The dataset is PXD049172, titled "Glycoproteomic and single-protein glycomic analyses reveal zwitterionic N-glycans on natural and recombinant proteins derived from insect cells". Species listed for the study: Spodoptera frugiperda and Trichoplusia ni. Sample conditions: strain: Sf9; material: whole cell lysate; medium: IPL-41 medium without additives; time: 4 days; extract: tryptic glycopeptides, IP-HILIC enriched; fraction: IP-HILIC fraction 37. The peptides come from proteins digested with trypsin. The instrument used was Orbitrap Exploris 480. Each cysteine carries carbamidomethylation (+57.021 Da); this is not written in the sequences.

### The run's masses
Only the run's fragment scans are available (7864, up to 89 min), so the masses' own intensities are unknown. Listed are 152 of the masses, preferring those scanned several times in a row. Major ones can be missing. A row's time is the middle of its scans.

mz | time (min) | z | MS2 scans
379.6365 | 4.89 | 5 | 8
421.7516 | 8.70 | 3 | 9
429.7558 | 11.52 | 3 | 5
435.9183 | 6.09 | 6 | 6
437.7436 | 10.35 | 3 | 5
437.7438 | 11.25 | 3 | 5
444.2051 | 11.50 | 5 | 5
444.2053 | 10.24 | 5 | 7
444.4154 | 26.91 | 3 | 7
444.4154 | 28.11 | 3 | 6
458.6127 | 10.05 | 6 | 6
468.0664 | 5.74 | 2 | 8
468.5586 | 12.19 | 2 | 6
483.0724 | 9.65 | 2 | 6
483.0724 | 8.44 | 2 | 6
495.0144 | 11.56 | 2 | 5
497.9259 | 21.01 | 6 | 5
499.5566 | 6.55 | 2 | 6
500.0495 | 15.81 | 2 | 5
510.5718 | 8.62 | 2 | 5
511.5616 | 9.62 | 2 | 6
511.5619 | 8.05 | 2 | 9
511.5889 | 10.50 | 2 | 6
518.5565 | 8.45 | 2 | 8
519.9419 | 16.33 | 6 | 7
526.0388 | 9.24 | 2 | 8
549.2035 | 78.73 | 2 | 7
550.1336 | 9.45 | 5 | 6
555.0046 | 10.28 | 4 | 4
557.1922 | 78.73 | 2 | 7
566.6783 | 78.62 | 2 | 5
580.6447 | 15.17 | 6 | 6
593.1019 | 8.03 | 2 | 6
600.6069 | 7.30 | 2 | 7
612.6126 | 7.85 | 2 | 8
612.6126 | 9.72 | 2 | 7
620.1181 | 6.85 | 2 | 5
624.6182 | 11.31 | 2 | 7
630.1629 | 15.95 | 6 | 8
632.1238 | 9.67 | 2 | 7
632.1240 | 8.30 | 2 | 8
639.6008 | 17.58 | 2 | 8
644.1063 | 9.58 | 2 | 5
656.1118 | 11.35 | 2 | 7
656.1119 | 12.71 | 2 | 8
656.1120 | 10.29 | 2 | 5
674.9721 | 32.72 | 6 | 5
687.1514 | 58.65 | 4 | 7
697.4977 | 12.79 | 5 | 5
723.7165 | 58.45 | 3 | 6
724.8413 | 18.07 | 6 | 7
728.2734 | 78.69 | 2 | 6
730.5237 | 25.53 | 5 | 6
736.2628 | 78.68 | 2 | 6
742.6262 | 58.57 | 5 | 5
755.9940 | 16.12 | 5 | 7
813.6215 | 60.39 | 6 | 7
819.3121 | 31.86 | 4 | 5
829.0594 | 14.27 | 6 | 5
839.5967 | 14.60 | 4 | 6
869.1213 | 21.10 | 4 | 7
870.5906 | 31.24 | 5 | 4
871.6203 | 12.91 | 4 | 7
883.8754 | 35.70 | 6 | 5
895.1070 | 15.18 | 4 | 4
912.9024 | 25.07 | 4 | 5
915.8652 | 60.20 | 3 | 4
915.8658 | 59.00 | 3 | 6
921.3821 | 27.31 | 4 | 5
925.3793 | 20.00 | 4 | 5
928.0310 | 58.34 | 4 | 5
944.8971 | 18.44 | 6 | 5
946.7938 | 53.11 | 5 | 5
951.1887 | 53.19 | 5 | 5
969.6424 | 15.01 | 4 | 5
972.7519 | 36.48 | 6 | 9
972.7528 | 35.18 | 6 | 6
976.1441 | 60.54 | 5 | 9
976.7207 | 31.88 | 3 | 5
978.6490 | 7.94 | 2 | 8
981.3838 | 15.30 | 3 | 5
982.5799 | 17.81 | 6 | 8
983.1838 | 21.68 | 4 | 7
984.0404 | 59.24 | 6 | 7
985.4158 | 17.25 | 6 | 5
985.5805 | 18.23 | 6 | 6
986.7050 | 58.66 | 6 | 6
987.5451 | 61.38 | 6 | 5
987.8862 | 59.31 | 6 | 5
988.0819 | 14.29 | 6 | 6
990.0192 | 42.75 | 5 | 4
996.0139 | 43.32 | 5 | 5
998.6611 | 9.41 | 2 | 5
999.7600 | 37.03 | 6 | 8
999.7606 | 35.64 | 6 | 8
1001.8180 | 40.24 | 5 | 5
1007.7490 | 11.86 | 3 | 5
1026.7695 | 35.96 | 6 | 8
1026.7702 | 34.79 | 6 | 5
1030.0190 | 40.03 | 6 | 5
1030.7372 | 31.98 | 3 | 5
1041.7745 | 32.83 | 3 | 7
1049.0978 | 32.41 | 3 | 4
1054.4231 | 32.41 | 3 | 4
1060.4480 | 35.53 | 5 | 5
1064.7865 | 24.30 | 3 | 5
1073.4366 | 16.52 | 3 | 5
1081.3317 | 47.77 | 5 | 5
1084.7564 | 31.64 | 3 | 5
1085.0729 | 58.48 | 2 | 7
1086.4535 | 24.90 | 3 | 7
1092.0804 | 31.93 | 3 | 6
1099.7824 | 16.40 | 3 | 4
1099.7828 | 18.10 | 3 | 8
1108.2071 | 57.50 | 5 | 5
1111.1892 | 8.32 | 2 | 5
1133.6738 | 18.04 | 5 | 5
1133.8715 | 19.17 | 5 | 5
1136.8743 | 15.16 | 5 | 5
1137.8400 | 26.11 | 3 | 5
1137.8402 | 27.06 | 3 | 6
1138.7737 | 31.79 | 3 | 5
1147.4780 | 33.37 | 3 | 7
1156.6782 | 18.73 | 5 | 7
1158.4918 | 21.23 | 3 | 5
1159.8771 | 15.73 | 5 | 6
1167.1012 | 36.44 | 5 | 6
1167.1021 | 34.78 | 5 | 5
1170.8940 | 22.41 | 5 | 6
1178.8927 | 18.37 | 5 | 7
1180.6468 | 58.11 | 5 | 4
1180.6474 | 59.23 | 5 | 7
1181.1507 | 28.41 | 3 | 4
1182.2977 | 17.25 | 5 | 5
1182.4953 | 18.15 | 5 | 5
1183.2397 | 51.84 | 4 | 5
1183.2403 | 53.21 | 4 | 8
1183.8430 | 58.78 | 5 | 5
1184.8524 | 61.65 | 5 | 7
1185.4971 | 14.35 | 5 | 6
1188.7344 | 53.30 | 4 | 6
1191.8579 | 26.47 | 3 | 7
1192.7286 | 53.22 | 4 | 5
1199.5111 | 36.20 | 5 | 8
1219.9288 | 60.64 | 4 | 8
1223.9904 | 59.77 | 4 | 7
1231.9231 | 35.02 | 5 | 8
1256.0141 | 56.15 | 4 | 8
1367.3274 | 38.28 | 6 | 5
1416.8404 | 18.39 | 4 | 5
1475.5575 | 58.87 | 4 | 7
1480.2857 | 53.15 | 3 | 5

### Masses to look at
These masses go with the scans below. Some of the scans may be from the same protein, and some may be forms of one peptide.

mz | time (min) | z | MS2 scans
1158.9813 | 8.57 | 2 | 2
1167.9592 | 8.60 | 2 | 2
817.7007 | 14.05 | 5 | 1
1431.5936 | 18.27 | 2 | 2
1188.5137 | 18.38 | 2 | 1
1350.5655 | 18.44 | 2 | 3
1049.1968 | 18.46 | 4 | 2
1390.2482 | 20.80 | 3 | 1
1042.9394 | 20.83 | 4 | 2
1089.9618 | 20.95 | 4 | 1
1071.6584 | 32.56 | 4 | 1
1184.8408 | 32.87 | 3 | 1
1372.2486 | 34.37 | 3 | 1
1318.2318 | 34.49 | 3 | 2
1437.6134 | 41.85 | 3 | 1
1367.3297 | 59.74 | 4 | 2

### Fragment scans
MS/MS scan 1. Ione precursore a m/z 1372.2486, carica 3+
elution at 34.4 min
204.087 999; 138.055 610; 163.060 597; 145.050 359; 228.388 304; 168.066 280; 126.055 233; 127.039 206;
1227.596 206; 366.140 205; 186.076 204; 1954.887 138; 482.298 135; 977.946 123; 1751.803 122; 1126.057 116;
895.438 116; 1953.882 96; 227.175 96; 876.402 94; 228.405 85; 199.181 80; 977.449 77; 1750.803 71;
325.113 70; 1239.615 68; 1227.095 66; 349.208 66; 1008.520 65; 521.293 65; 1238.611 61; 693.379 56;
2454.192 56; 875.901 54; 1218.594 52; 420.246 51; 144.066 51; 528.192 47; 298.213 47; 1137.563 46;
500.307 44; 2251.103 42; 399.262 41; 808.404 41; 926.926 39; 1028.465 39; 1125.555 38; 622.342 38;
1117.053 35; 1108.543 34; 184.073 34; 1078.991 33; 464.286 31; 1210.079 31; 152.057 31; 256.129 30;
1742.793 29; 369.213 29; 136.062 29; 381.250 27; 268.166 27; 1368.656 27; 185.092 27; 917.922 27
Assignments: 138.055 -> HexNAc fragment | 144.066 -> HexNAc fragment | 168.066 -> HexNAc-2H2O | 186.076 -> HexNAc-H2O | 199.181 -> a2 | 204.087 -> HexNAc | 227.175 -> b2 | 298.213 -> b3 | 349.208 -> y3 | 366.140 -> HexHexNAc | 381.250 -> b4-H2O | 399.262 -> b4 | 420.246 -> y4 | 482.298 -> b5-H2O | 500.307 -> b5 | 521.293 -> y5 | 528.192 -> Hex2HexNAc | 622.342 -> y6 | 693.379 -> y7 | 808.404 -> y8 | 875.901 -> y17++ | 876.402 -> y17++ M+1 | 895.438 -> y9 | 1008.520 -> y10 | 1125.555 -> Y0++ | 1137.563 -> y11 | 1227.095 -> Y1++ | 1238.611 -> y12 | 1239.615 -> y12 M+1 | 1750.803 -> y17 | 1751.803 -> y17 M+1
Rank 1: LIATTPDGN(HexNAc2Hex9)ETELSDATTATTK
Conf.: 0.90
Other contenders: none close
Source protein: Uncharacterized protein LOC118280749 (LOC118280749, A0A9R0DJJ7)

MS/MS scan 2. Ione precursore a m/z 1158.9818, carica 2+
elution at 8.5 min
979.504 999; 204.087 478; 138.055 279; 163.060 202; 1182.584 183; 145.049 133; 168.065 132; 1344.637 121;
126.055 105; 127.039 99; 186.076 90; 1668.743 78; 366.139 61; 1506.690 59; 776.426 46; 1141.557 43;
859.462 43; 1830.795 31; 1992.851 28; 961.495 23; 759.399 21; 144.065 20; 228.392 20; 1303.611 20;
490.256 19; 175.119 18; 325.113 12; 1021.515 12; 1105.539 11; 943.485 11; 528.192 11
Assignments: none made
Rank 1: no reliable match

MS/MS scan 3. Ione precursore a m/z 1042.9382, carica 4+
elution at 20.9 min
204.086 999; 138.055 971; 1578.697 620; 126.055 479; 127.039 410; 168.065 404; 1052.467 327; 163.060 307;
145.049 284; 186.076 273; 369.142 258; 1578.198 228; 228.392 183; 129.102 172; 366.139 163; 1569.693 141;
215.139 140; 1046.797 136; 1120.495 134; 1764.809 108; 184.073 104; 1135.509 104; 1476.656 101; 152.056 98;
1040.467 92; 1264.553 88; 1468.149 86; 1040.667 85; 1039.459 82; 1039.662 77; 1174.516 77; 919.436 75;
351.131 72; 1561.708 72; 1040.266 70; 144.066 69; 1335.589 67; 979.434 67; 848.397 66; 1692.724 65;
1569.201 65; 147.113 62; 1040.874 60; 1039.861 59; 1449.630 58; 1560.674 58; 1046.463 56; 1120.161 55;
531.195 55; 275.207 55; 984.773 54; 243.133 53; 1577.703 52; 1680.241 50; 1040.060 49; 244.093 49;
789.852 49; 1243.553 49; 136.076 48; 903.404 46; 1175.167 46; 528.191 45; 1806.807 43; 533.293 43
Assignments: 129.102 -> y1-H2O | 138.055 -> HexNAc fragment | 144.066 -> HexNAc fragment | 147.113 -> y1 | 168.065 -> HexNAc-2H2O | 186.076 -> HexNAc-H2O | 204.086 -> HexNAc | 244.093 -> internal EN | 366.139 -> HexHexNAc | 528.191 -> Hex2HexNAc | 533.293 -> y4 | 848.397 -> y7 | 903.404 -> y16++ | 919.436 -> y8 | 984.773 -> Y0+++ | 1052.467 -> Y1+++ | 1120.161 -> Y2+++ | 1120.495 -> Y2+++ M+1 | 1135.509 -> y10 | 1174.516 -> y21-NH3++ | 1264.553 -> y11 | 1335.589 -> y12 | 1449.630 -> y13 | 1476.656 -> Y0++ | 1560.674 -> y14-NH3 | 1577.703 -> y14 | 1578.198 -> Y1++ | 1578.697 -> Y1++ M+1 | 1692.724 -> y15
Rank 1: ESEN(HexNAc2Hex5)KTEETVIDQNAESEAGEEKEEK
Conf.: 0.90
Other contenders: none close
Source protein: Hypoxia up-regulated protein 1 (LOC126910758, A0A9R0DNN6)

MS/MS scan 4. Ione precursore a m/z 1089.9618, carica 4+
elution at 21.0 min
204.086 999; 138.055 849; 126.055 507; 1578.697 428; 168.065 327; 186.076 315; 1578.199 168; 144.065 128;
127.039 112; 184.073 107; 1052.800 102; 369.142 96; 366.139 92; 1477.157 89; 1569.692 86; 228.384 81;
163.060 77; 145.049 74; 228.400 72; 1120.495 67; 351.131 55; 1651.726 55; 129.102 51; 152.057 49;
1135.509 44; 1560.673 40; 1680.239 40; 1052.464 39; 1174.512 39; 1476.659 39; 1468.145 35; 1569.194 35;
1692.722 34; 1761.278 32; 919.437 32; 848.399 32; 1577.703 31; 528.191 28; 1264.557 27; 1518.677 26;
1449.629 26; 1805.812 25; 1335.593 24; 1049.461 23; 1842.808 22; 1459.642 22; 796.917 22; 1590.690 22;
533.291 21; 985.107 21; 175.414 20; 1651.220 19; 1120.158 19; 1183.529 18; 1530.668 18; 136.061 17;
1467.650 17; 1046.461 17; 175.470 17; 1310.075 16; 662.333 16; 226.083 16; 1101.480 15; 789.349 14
Assignments: 129.102 -> y1-H2O | 138.055 -> HexNAc fragment | 144.065 -> HexNAc fragment | 168.065 -> HexNAc-2H2O | 186.076 -> HexNAc-H2O | 204.086 -> HexNAc | 366.139 -> HexHexNAc | 528.191 -> Hex2HexNAc | 533.291 -> y4 | 662.333 -> y5 | 789.349 -> y14++ | 848.399 -> y7 | 919.437 -> y8 | 1052.464 -> Y1+++ | 1052.800 -> Y1+++ M+1 | 1120.158 -> Y2+++ | 1120.495 -> Y2+++ M+1 | 1135.509 -> y10 | 1174.512 -> y21-NH3++ | 1264.557 -> y11 | 1335.593 -> y12 | 1449.629 -> y13 | 1476.659 -> Y0++ | 1477.157 -> Y0++ M+1 | 1560.673 -> y14-NH3 | 1577.703 -> y14 | 1578.199 -> Y1++ | 1578.697 -> Y1++ M+1 | 1651.220 -> Y1+Fuc++ | 1651.726 -> Y1+Fuc++ M+1 | 1692.722 -> y15 | 1805.812 -> y16
Rank 1: ESEN(HexNAc3Hex4Fuc1)KTEETVIDQNAESEAGEEKEEK isolated at M+1
Conf.: 0.90
Other contenders: none close
Source protein: Hypoxia up-regulated protein 1 (LOC126910758, A0A9R0DNN6)

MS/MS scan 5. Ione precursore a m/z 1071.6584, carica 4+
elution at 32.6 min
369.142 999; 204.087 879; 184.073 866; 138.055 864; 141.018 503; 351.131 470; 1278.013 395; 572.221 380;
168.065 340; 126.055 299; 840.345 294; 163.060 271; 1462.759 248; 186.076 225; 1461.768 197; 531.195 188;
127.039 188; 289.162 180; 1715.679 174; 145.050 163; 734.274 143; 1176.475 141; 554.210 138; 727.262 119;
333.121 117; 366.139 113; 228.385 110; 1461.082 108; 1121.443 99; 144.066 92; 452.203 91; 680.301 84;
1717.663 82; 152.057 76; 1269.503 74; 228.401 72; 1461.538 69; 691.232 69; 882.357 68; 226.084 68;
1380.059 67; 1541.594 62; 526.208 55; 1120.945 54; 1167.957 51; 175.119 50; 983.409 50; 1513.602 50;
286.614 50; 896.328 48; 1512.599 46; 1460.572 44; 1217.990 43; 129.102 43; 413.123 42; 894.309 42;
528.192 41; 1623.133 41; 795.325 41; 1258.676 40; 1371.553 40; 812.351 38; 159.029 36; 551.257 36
Assignments: 138.055 -> HexNAc fragment | 144.066 -> HexNAc fragment | 168.065 -> HexNAc-2H2O | 175.119 -> y1 | 186.076 -> HexNAc-H2O | 204.087 -> HexNAc | 289.162 -> y2 | 366.139 -> HexHexNAc | 413.123 -> internal HCD | 452.203 -> b3 | 526.208 -> internal HCDI | 528.192 -> Hex2HexNAc | 551.257 -> y4 | 680.301 -> y5 | 727.262 -> b5 | 795.325 -> y6 | 812.351 -> a6 | 840.345 -> b6 | 882.357 -> y7 | 983.409 -> y8 | 1176.475 -> Y0++ | 1278.013 -> Y1++ | 1460.572 -> Y3++ | 1461.082 -> Y3++ M+1 | 1512.599 -> y13 | 1513.602 -> y13 M+1 | 1541.594 -> Y4++
Rank 1: WQHCDIPSCAN(HexNAc4Hex6Fuc1)TSDEFDNR isolated at M+1
Conf.: 0.90
Other contenders: none close
Source protein: General transcription factor IIE subunit 1 (SFRICE_003776, A0A2H1W1S3)

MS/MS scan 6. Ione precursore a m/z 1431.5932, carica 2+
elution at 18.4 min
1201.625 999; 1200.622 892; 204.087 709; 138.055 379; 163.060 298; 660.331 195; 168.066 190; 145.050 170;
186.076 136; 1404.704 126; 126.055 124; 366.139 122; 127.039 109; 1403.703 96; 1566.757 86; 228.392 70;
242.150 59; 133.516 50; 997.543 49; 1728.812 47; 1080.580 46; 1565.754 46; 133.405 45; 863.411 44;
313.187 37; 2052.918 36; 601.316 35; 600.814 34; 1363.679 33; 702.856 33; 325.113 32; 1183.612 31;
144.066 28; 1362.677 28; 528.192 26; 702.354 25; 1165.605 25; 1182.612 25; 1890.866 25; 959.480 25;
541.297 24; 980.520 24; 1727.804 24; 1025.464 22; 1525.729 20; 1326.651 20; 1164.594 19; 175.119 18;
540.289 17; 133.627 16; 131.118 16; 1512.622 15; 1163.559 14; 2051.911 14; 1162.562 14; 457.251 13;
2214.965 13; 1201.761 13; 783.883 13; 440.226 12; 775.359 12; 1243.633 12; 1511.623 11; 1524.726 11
Assignments: 138.055 -> HexNAc fragment | 144.066 -> HexNAc fragment | 168.066 -> HexNAc-2H2O | 175.119 -> y1 | 186.076 -> HexNAc-H2O | 204.087 -> HexNAc | 242.150 -> b2 | 313.187 -> b3 | 366.139 -> HexHexNAc | 440.226 -> y4-NH3 | 457.251 -> y4 | 528.192 -> Hex2HexNAc | 541.297 -> b5 | 600.814 -> Y1++ | 601.316 -> Y1++ M+1 | 702.354 -> Y2++ | 702.856 -> Y2++ M+1 | 997.543 -> Y0 | 1200.622 -> Y1 | 1201.625 -> Y1 M+1 | 1403.703 -> Y2 | 1404.704 -> Y2 M+1 | 1565.754 -> Y3 | 1566.757 -> Y3 M+1 | 1727.804 -> Y4 | 1728.812 -> Y4 M+1
Rank 1: LQALDPAN(HexNAc2Hex9)R
Conf.: 0.90
Other contenders: none close
Source protein: LOW QUALITY PROTEIN: microsomal triglyceride transfer protein large subunit (LOC118272109, A0A9R0D8H0)

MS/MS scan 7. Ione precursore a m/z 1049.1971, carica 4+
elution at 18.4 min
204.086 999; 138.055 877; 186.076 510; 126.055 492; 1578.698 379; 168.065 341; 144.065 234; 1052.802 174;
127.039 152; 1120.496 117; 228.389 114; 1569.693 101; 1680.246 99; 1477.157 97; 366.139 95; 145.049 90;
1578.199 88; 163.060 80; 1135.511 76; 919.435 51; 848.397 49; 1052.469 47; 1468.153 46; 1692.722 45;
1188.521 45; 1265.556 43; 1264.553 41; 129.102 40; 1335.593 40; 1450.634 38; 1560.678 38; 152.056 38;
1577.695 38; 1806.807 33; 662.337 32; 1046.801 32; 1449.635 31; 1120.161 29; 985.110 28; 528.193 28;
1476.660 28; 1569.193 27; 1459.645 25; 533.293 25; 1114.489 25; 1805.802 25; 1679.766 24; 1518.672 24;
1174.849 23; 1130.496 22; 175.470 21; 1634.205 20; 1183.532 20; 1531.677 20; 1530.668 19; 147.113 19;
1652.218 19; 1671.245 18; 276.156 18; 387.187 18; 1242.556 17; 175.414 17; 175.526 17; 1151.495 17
Assignments: 129.102 -> y1-H2O | 138.055 -> HexNAc fragment | 144.065 -> HexNAc fragment | 147.113 -> y1 | 168.065 -> HexNAc-2H2O | 186.076 -> HexNAc-H2O | 204.086 -> HexNAc | 276.156 -> y2 | 366.139 -> HexHexNAc | 387.187 -> y3-H2O | 528.193 -> Hex2HexNAc | 533.293 -> y4 | 662.337 -> y5 | 848.397 -> y7 | 919.435 -> y8 | 1052.469 -> Y1+++ | 1120.161 -> Y2+++ | 1135.511 -> y10 | 1264.553 -> y11 | 1265.556 -> b23-H2O++ | 1335.593 -> y12 | 1449.635 -> y13 | 1450.634 -> y13 M+1 | 1476.660 -> Y0++ | 1560.678 -> y14-NH3 | 1577.695 -> y14 | 1578.199 -> Y1++ | 1692.722 -> y15 | 1805.802 -> y16 | 1806.807 -> y16 M+1
Rank 1: ESENKTEETVIDQNAESEAGEEKEEK carrying about 1241 Da of N-glycan of unsettled composition
Conf.: 0.90
Other contenders: none close
Source protein: Hypoxia up-regulated protein 1 (LOC126910758, A0A9R0DNN6)

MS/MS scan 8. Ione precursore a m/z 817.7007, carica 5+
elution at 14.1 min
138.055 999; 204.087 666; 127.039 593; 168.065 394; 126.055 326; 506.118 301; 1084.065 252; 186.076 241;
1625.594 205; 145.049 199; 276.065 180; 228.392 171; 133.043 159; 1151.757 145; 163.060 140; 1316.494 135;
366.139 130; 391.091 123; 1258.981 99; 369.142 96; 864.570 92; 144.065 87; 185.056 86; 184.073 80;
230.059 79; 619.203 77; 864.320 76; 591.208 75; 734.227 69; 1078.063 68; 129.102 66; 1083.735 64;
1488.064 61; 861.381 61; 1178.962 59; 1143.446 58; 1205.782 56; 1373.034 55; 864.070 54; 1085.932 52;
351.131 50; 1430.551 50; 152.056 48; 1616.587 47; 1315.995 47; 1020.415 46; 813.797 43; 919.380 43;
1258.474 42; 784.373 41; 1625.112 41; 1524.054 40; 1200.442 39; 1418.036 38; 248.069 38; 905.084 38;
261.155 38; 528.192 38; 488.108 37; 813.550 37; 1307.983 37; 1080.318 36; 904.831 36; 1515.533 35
Assignments: none made
Rank 1: unidentified

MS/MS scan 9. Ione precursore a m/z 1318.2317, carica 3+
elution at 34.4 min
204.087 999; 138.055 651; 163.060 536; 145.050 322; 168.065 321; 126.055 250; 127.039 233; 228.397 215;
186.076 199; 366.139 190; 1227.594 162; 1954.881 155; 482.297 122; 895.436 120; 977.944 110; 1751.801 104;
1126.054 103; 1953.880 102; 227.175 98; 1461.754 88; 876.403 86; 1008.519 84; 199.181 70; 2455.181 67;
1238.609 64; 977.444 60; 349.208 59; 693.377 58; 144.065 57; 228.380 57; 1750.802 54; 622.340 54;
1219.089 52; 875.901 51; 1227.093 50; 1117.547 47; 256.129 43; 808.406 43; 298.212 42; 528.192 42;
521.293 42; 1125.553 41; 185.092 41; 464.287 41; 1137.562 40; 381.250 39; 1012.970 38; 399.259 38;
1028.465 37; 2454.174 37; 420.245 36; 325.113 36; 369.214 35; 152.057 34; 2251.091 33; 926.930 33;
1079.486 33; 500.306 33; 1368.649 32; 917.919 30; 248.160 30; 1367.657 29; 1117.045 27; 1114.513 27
Assignments: 138.055 -> HexNAc fragment | 144.065 -> HexNAc fragment | 168.065 -> HexNAc-2H2O | 186.076 -> HexNAc-H2O | 199.181 -> a2 | 204.087 -> HexNAc | 227.175 -> b2 | 248.160 -> y2 | 298.212 -> b3 | 349.208 -> y3 | 366.139 -> HexHexNAc | 381.250 -> b4-H2O | 399.259 -> b4 | 420.245 -> y4 | 482.297 -> b5-H2O | 500.306 -> b5 | 521.293 -> y5 | 528.192 -> Hex2HexNAc | 622.340 -> y6 | 693.377 -> y7 | 808.406 -> y8 | 875.901 -> y17++ | 876.403 -> y17++ M+1 | 895.436 -> y9 | 917.919 -> y18-NH3++ | 1008.519 -> y10 | 1125.553 -> Y0++ | 1126.054 -> Y0++ M+1 | 1137.562 -> y11 | 1227.093 -> Y1++ | 1238.609 -> y12 | 1367.657 -> y13 | 1368.649 -> y13 M+1 | 1750.802 -> y17 | 1751.801 -> y17 M+1
Rank 1: LIATTPDGN(HexNAc2Hex8)ETELSDATTATTK
Conf.: 0.90
Other contenders: none close
Source protein: Uncharacterized protein LOC118280749 (LOC118280749, A0A9R0DJJ7)

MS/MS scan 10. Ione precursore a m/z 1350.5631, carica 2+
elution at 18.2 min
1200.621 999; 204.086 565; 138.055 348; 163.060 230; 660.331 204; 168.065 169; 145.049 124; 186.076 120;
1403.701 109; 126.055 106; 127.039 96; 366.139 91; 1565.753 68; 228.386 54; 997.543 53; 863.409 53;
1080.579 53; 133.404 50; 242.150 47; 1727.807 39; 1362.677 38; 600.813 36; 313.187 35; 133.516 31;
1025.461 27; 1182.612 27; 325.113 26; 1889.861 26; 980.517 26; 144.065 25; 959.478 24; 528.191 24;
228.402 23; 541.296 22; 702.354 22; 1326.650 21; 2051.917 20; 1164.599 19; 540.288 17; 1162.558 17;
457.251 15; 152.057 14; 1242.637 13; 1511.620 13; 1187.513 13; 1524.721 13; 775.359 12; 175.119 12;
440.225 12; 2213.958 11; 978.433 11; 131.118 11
Assignments: 138.055 -> HexNAc fragment | 144.065 -> HexNAc fragment | 168.065 -> HexNAc-2H2O | 175.119 -> y1 | 186.076 -> HexNAc-H2O | 204.086 -> HexNAc | 242.150 -> b2 | 313.187 -> b3 | 366.139 -> HexHexNAc | 440.225 -> y4-NH3 | 457.251 -> y4 | 528.191 -> Hex2HexNAc | 541.296 -> b5 | 600.813 -> Y1++ | 702.354 -> Y2++ | 997.543 -> Y0 | 1200.621 -> Y1 | 1403.701 -> Y2 | 1565.753 -> Y3 | 1727.807 -> Y4 | 1889.861 -> Y5
Rank 1: LQALDPAN(HexNAc2Hex8)R
Conf.: 0.90
Other contenders: none close
Source protein: LOW QUALITY PROTEIN: microsomal triglyceride transfer protein large subunit (LOC118272109, A0A9R0D8H0)

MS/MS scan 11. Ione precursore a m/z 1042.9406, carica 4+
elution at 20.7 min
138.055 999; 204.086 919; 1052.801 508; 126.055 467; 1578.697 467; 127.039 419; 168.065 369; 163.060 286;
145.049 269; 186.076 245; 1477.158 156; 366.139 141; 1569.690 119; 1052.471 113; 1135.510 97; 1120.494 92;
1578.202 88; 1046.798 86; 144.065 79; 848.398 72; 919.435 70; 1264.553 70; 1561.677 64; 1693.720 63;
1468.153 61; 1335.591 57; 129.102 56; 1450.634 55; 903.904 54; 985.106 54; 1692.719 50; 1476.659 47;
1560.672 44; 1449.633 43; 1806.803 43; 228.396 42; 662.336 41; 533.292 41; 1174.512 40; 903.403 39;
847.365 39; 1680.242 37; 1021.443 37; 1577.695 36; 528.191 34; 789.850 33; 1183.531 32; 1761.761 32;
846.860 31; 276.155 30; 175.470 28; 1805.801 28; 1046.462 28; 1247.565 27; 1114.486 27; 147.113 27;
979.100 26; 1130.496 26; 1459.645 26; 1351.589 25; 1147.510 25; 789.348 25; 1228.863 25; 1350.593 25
Assignments: 129.102 -> y1-H2O | 138.055 -> HexNAc fragment | 144.065 -> HexNAc fragment | 147.113 -> y1 | 168.065 -> HexNAc-2H2O | 186.076 -> HexNAc-H2O | 204.086 -> HexNAc | 276.155 -> y2 | 366.139 -> HexHexNAc | 528.191 -> Hex2HexNAc | 533.292 -> y4 | 662.336 -> y5 | 789.348 -> y14++ | 789.850 -> y14++ M+1 | 846.860 -> y15++ | 847.365 -> y15++ M+1 | 848.398 -> y7 | 903.403 -> y16++ | 903.904 -> y16++ M+1 | 919.435 -> y8 | 1052.471 -> Y1+++ | 1135.510 -> y10 | 1147.510 -> b10 | 1174.512 -> y21-NH3++ | 1264.553 -> y11 | 1335.591 -> y12 | 1449.633 -> y13 | 1450.634 -> y13 M+1 | 1476.659 -> Y0++ | 1477.158 -> Y0++ M+1 | 1560.672 -> y14-NH3 | 1561.677 -> y14-NH3 M+1 | 1577.695 -> y14 | 1578.202 -> Y1++ | 1692.719 -> y15 | 1693.720 -> y15 M+1 | 1805.801 -> y16 | 1806.803 -> y16 M+1
Rank 1: ESEN(HexNAc2Hex5)KTEETVIDQNAESEAGEEKEEK
Conf.: 0.90
Other contenders: none close
Source protein: Hypoxia up-regulated protein 1 (LOC126910758, A0A9R0DNN6)

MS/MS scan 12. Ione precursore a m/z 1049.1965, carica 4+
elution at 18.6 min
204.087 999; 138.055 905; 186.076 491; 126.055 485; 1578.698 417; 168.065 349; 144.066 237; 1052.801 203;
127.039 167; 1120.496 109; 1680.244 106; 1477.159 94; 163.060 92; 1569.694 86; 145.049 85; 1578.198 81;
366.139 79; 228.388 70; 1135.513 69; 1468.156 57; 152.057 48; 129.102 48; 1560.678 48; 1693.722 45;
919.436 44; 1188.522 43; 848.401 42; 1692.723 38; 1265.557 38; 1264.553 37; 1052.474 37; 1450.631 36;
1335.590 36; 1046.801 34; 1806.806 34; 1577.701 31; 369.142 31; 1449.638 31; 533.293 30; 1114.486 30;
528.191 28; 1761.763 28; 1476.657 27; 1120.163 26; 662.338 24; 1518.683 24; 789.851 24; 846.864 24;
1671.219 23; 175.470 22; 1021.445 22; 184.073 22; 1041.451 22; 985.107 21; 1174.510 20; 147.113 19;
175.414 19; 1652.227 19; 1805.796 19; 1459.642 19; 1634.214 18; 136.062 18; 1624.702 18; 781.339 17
Assignments: 129.102 -> y1-H2O | 138.055 -> HexNAc fragment | 144.066 -> HexNAc fragment | 147.113 -> y1 | 168.065 -> HexNAc-2H2O | 186.076 -> HexNAc-H2O | 204.087 -> HexNAc | 366.139 -> HexHexNAc | 528.191 -> Hex2HexNAc | 533.293 -> y4 | 662.338 -> y5 | 846.864 -> y15++ | 848.401 -> y7 | 919.436 -> y8 | 1052.474 -> Y1+++ | 1120.163 -> Y2+++ | 1135.513 -> y10 | 1174.510 -> y21-NH3++ | 1264.553 -> y11 | 1265.557 -> b23-H2O++ | 1335.590 -> y12 | 1449.638 -> y13 | 1450.631 -> y13 M+1 | 1476.657 -> Y0++ | 1560.678 -> y14-NH3 | 1577.701 -> y14 | 1578.198 -> Y1++ | 1692.723 -> y15 | 1693.722 -> y15 M+1 | 1805.796 -> y16 | 1806.806 -> y16 M+1
Rank 1: ESENKTEETVIDQNAESEAGEEKEEK carrying about 1241 Da of N-glycan of unsettled composition
Conf.: 0.90
Other contenders: none close
Source protein: Hypoxia up-regulated protein 1 (LOC126910758, A0A9R0DNN6)

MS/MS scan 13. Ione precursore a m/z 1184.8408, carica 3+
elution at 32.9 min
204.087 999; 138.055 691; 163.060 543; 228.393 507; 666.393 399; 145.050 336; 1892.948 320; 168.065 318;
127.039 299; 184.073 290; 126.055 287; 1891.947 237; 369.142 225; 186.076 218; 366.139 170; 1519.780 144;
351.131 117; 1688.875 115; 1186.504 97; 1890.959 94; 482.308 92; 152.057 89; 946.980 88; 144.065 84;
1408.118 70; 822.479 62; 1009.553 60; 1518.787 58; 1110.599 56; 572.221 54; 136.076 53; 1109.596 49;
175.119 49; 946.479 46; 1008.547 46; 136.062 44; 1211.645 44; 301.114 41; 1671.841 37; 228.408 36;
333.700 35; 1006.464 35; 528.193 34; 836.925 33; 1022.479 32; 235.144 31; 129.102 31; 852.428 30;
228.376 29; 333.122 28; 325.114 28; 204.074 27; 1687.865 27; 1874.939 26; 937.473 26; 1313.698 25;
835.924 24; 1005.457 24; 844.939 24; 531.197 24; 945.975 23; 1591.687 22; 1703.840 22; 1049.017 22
Assignments: 136.076 -> imm Y | 138.055 -> HexNAc fragment | 144.065 -> HexNAc fragment | 168.065 -> HexNAc-2H2O | 175.119 -> y1 | 186.076 -> HexNAc-H2O | 204.087 -> HexNAc | 235.144 -> a2 | 333.700 -> y6++ | 366.139 -> HexHexNAc | 482.308 -> y4 | 528.193 -> Hex2HexNAc | 666.393 -> y6 | 822.479 -> y8 | 945.975 -> Y1++ | 946.479 -> Y1++ M+1 | 946.980 -> Y1++ M+2 | 1005.457 -> b10-NH3 | 1008.547 -> y10 | 1022.479 -> b10 | 1109.596 -> y11 | 1110.599 -> y11 M+1 | 1687.865 -> Y0 | 1890.959 -> Y1
Rank 1: YVN(HexNAc2Hex9)TTTGEGVPSPPIR
Conf.: 0.90
Other contenders: none close
Source protein: Sortilin-related receptor (LOC118267786, A0A9R0D2J0)

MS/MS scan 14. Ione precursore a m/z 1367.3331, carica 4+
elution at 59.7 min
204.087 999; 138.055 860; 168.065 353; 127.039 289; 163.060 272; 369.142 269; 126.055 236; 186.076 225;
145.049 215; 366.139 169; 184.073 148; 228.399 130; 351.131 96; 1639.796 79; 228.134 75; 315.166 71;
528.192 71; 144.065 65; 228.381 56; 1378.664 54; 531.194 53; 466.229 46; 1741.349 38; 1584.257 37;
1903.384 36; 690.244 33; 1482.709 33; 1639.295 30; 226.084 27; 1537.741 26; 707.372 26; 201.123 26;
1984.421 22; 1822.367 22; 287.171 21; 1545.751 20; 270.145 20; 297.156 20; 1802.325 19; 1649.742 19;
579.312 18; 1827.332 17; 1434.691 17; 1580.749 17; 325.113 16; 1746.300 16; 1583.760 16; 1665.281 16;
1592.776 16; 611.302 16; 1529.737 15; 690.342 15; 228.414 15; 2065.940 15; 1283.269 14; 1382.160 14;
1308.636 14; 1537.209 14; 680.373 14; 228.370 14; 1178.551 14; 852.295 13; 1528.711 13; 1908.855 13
Assignments: 138.055 -> HexNAc fragment | 144.065 -> HexNAc fragment | 168.065 -> HexNAc-2H2O | 186.076 -> HexNAc-H2O | 201.123 -> internal LS | 204.087 -> HexNAc | 228.134 -> b3 | 287.171 -> a4 | 297.156 -> b4-H2O | 315.166 -> b4 | 366.139 -> HexHexNAc | 528.192 -> Hex2HexNAc | 611.302 -> y5 | 1308.636 -> b13 | 1528.711 -> b15 | 1537.741 -> Y1++ | 1545.751 -> y13-H2O | 1639.295 -> Y2++ | 1639.796 -> b16-NH3
Rank 1: GGLSPSALFISYDYGKNFTNKTESFK plus an N-glycan near 2595 Da; its composition is open
Conf.: 0.90
Other contenders: none close
Source protein: Sortilin-related receptor (LOC118267786, A0A9R0D2J0)

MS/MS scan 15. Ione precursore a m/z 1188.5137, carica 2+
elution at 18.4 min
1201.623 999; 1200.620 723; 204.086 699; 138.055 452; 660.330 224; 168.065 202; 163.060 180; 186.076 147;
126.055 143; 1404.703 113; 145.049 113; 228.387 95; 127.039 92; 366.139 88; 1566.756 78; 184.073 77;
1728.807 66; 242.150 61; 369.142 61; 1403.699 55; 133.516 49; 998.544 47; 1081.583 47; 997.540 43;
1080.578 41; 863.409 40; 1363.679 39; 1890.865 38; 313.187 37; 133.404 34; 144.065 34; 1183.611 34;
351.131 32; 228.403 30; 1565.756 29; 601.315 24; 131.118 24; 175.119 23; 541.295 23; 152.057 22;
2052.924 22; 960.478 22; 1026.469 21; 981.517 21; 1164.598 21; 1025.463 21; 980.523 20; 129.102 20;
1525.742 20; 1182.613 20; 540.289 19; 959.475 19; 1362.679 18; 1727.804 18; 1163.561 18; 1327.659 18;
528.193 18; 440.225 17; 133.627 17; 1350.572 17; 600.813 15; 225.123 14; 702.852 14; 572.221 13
Assignments: 138.055 -> HexNAc fragment | 144.065 -> HexNAc fragment | 168.065 -> HexNAc-2H2O | 175.119 -> y1 | 186.076 -> HexNAc-H2O | 204.086 -> HexNAc | 225.123 -> b2-NH3 | 242.150 -> b2 | 313.187 -> b3 | 366.139 -> HexHexNAc | 440.225 -> y4-NH3 | 528.193 -> Hex2HexNAc | 541.295 -> b5 | 600.813 -> Y1++ | 997.540 -> Y0 | 998.544 -> Y0 M+1 | 1200.620 -> Y1 | 1201.623 -> Y1 M+1 | 1403.699 -> Y2 | 1565.756 -> Y3 | 1727.804 -> Y4
Rank 1: LQALDPAN(HexNAc2Hex6)R
Conf.: 0.90
Other contenders: none close
Source protein: LOW QUALITY PROTEIN: microsomal triglyceride transfer protein large subunit (LOC118272109, A0A9R0D8H0)

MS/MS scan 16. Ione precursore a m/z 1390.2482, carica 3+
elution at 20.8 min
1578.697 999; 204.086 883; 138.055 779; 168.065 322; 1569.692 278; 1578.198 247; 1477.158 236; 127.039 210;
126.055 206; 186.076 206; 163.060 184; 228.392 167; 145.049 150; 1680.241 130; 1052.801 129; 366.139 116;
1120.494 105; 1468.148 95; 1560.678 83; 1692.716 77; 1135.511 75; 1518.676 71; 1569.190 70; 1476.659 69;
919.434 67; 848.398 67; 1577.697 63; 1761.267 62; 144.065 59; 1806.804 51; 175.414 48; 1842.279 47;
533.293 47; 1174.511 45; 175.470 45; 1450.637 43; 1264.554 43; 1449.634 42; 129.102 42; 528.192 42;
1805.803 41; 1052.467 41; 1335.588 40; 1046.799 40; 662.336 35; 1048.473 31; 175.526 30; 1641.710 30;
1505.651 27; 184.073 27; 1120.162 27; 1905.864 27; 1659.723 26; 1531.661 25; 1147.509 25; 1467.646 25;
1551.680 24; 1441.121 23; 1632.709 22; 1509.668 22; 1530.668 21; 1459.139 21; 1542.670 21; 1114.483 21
Assignments: 129.102 -> y1-H2O | 138.055 -> HexNAc fragment | 144.065 -> HexNAc fragment | 168.065 -> HexNAc-2H2O | 186.076 -> HexNAc-H2O | 204.086 -> HexNAc | 366.139 -> HexHexNAc | 528.192 -> Hex2HexNAc | 533.293 -> y4 | 662.336 -> y5 | 848.398 -> y7 | 919.434 -> y8 | 1048.473 -> y9 | 1052.467 -> Y1+++ | 1052.801 -> Y1+++ M+1 | 1120.162 -> Y2+++ | 1135.511 -> y10 | 1147.509 -> b10 | 1174.511 -> y21-NH3++ | 1264.554 -> y11 | 1335.588 -> y12 | 1449.634 -> y13 | 1450.637 -> y13 M+1 | 1476.659 -> Y0++ | 1477.158 -> Y0++ M+1 | 1560.678 -> y14-NH3 | 1577.697 -> y14 | 1578.198 -> Y1++ | 1692.716 -> y15 | 1805.803 -> y16 | 1806.804 -> y16 M+1
Rank 1: ESEN(HexNAc2Hex5)KTEETVIDQNAESEAGEEKEEK
Conf.: 0.90
Other contenders: none close
Source protein: Hypoxia up-regulated protein 1 (LOC126910758, A0A9R0DNN6)

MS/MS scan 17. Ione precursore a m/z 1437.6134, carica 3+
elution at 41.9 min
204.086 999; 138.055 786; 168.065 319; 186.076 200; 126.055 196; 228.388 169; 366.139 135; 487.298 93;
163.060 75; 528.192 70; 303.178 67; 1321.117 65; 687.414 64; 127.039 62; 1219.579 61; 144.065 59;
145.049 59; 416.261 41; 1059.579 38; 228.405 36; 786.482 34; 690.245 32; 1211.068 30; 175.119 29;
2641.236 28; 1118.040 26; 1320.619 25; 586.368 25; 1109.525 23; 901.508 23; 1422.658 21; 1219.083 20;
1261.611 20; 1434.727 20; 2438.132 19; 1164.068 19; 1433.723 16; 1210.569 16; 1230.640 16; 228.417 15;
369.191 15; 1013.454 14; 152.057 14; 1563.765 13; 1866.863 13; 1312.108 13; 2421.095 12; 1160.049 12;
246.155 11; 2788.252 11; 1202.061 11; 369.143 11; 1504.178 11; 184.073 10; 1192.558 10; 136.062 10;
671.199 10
Assignments: 138.055 -> HexNAc fragment | 144.065 -> HexNAc fragment | 168.065 -> HexNAc-2H2O | 175.119 -> y1 | 186.076 -> HexNAc-H2O | 204.086 -> HexNAc | 246.155 -> y2 | 303.178 -> y3 | 366.139 -> HexHexNAc | 369.191 -> b3-H2O | 416.261 -> y4 | 487.298 -> y5 | 528.192 -> Hex2HexNAc | 586.368 -> y6 | 687.414 -> y7 | 786.482 -> y8 | 901.508 -> y9 | 1059.579 -> y11 | 1219.083 -> Y1++ | 1230.640 -> y13 | 1320.619 -> Y2++ | 1321.117 -> Y2++ M+1
Rank 1: WTVANSSEEGNGTDVTVALGAR, glycosylated (about 2077 Da of glycan, composition uncertain)
Conf.: 0.90
Other contenders: none close
Source protein: Basigin (LOC118265889, A0A9R0CZL7)

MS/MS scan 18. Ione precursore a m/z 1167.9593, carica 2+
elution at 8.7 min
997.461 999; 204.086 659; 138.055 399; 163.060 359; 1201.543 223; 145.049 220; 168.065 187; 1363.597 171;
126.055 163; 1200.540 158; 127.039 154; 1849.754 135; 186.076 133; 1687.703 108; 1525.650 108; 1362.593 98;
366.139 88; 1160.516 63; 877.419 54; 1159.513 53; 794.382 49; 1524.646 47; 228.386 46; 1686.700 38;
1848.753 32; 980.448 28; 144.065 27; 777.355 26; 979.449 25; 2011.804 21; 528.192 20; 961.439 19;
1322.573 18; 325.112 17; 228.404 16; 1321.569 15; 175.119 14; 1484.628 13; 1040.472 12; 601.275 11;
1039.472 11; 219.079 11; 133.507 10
Assignments: 138.055 -> HexNAc fragment | 144.065 -> HexNAc fragment | 168.065 -> HexNAc-2H2O | 175.119 -> y1 | 186.076 -> HexNAc-H2O | 204.086 -> HexNAc | 219.079 -> b2 | 366.139 -> HexHexNAc | 528.192 -> Hex2HexNAc | 794.382 -> Y0 | 997.461 -> Y1 | 1200.540 -> Y2 | 1201.543 -> Y2 M+1 | 1362.593 -> Y3 | 1524.646 -> Y4 | 1686.700 -> Y5
Rank 1: SMLN(HexNAc2Hex7)SSR
Conf.: 0.90
Other contenders: none close
Source protein: Hypoxia up-regulated protein 1 (LOC126910758, A0A9R0DNN6)

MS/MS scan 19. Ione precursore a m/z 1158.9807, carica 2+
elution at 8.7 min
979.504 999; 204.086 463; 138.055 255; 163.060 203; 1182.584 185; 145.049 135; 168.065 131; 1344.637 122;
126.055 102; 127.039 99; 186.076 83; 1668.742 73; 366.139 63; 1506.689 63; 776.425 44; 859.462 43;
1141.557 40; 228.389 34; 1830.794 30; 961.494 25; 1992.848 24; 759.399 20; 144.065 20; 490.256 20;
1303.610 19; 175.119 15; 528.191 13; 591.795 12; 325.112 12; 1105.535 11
Assignments: none made
Rank 1: no reliable match

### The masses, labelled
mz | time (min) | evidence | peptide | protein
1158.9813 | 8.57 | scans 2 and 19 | unknown | -
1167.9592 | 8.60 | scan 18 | SMLN(HexNAc2Hex7)SSR | Hypoxia up-regulated protein 1 (A0A9R0DNN6)
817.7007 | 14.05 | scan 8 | unknown | -
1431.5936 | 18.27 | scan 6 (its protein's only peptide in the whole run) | LQALDPAN(HexNAc2Hex9)R | LOW QUALITY PROTEIN: microsomal triglyceride transfer protein large subunit (A0A9R0D8H0) (rests on one peptide)
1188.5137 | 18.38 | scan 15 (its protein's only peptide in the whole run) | LQALDPAN(HexNAc2Hex6)R | LOW QUALITY PROTEIN: microsomal triglyceride transfer protein large subunit (A0A9R0D8H0) (rests on one peptide)
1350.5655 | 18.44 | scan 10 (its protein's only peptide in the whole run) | LQALDPAN(HexNAc2Hex8)R | LOW QUALITY PROTEIN: microsomal triglyceride transfer protein large subunit (A0A9R0D8H0) (rests on one peptide)
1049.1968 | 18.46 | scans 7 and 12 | ESENKTEETVIDQNAESEAGEEKEEK, glycosylated (about 1241 Da of glycan, composition uncertain) | Hypoxia up-regulated protein 1 (A0A9R0DNN6)
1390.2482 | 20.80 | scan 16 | ESEN(HexNAc2Hex5)KTEETVIDQNAESEAGEEKEEK | Hypoxia up-regulated protein 1 (A0A9R0DNN6)
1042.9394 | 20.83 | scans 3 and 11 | ESEN(HexNAc2Hex5)KTEETVIDQNAESEAGEEKEEK | Hypoxia up-regulated protein 1 (A0A9R0DNN6)
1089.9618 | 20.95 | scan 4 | ESEN(HexNAc3Hex4Fuc1)KTEETVIDQNAESEAGEEKEEK isolated at M+1 | Hypoxia up-regulated protein 1 (A0A9R0DNN6)
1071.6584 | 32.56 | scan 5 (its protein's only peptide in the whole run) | WQHCDIPSCAN(HexNAc4Hex6Fuc1)TSDEFDNR isolated at M+1 | General transcription factor IIE subunit 1 (A0A2H1W1S3) (rests on one peptide)
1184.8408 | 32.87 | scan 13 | YVN(HexNAc2Hex9)TTTGEGVPSPPIR | Sortilin-related receptor (A0A9R0D2J0)
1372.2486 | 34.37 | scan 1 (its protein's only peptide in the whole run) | LIATTPDGN(HexNAc2Hex9)ETELSDATTATTK | Uncharacterized protein LOC118280749 (A0A9R0DJJ7) (rests on one peptide)
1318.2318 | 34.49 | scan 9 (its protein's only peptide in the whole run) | LIATTPDGN(HexNAc2Hex8)ETELSDATTATTK | Uncharacterized protein LOC118280749 (A0A9R0DJJ7) (rests on one peptide)
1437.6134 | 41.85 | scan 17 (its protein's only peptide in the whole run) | WTVANSSEEGNGTDVTVALGAR, glycosylated (about 2077 Da of glycan, composition uncertain) | Basigin (A0A9R0CZL7) (rests on one peptide)
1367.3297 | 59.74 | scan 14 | GGLSPSALFISYDYGKNFTNKTESFK, glycosylated (about 2595 Da of glycan, composition uncertain) | Sortilin-related receptor (A0A9R0D2J0)

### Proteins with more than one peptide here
- Scans 3, 4, 7, 11, 12, 16 and 18: 2 peptides of Hypoxia up-regulated protein 1 (LOC126910758, A0A9R0DNN6). These scans cover residues 763-769 and 861-886 of its 923 residues.
- Scans 13 and 14: 2 peptides of Sortilin-related receptor (LOC118267786, A0A9R0D2J0). These scans cover residues 293-318 and 1768-1783 of its 2347 residues.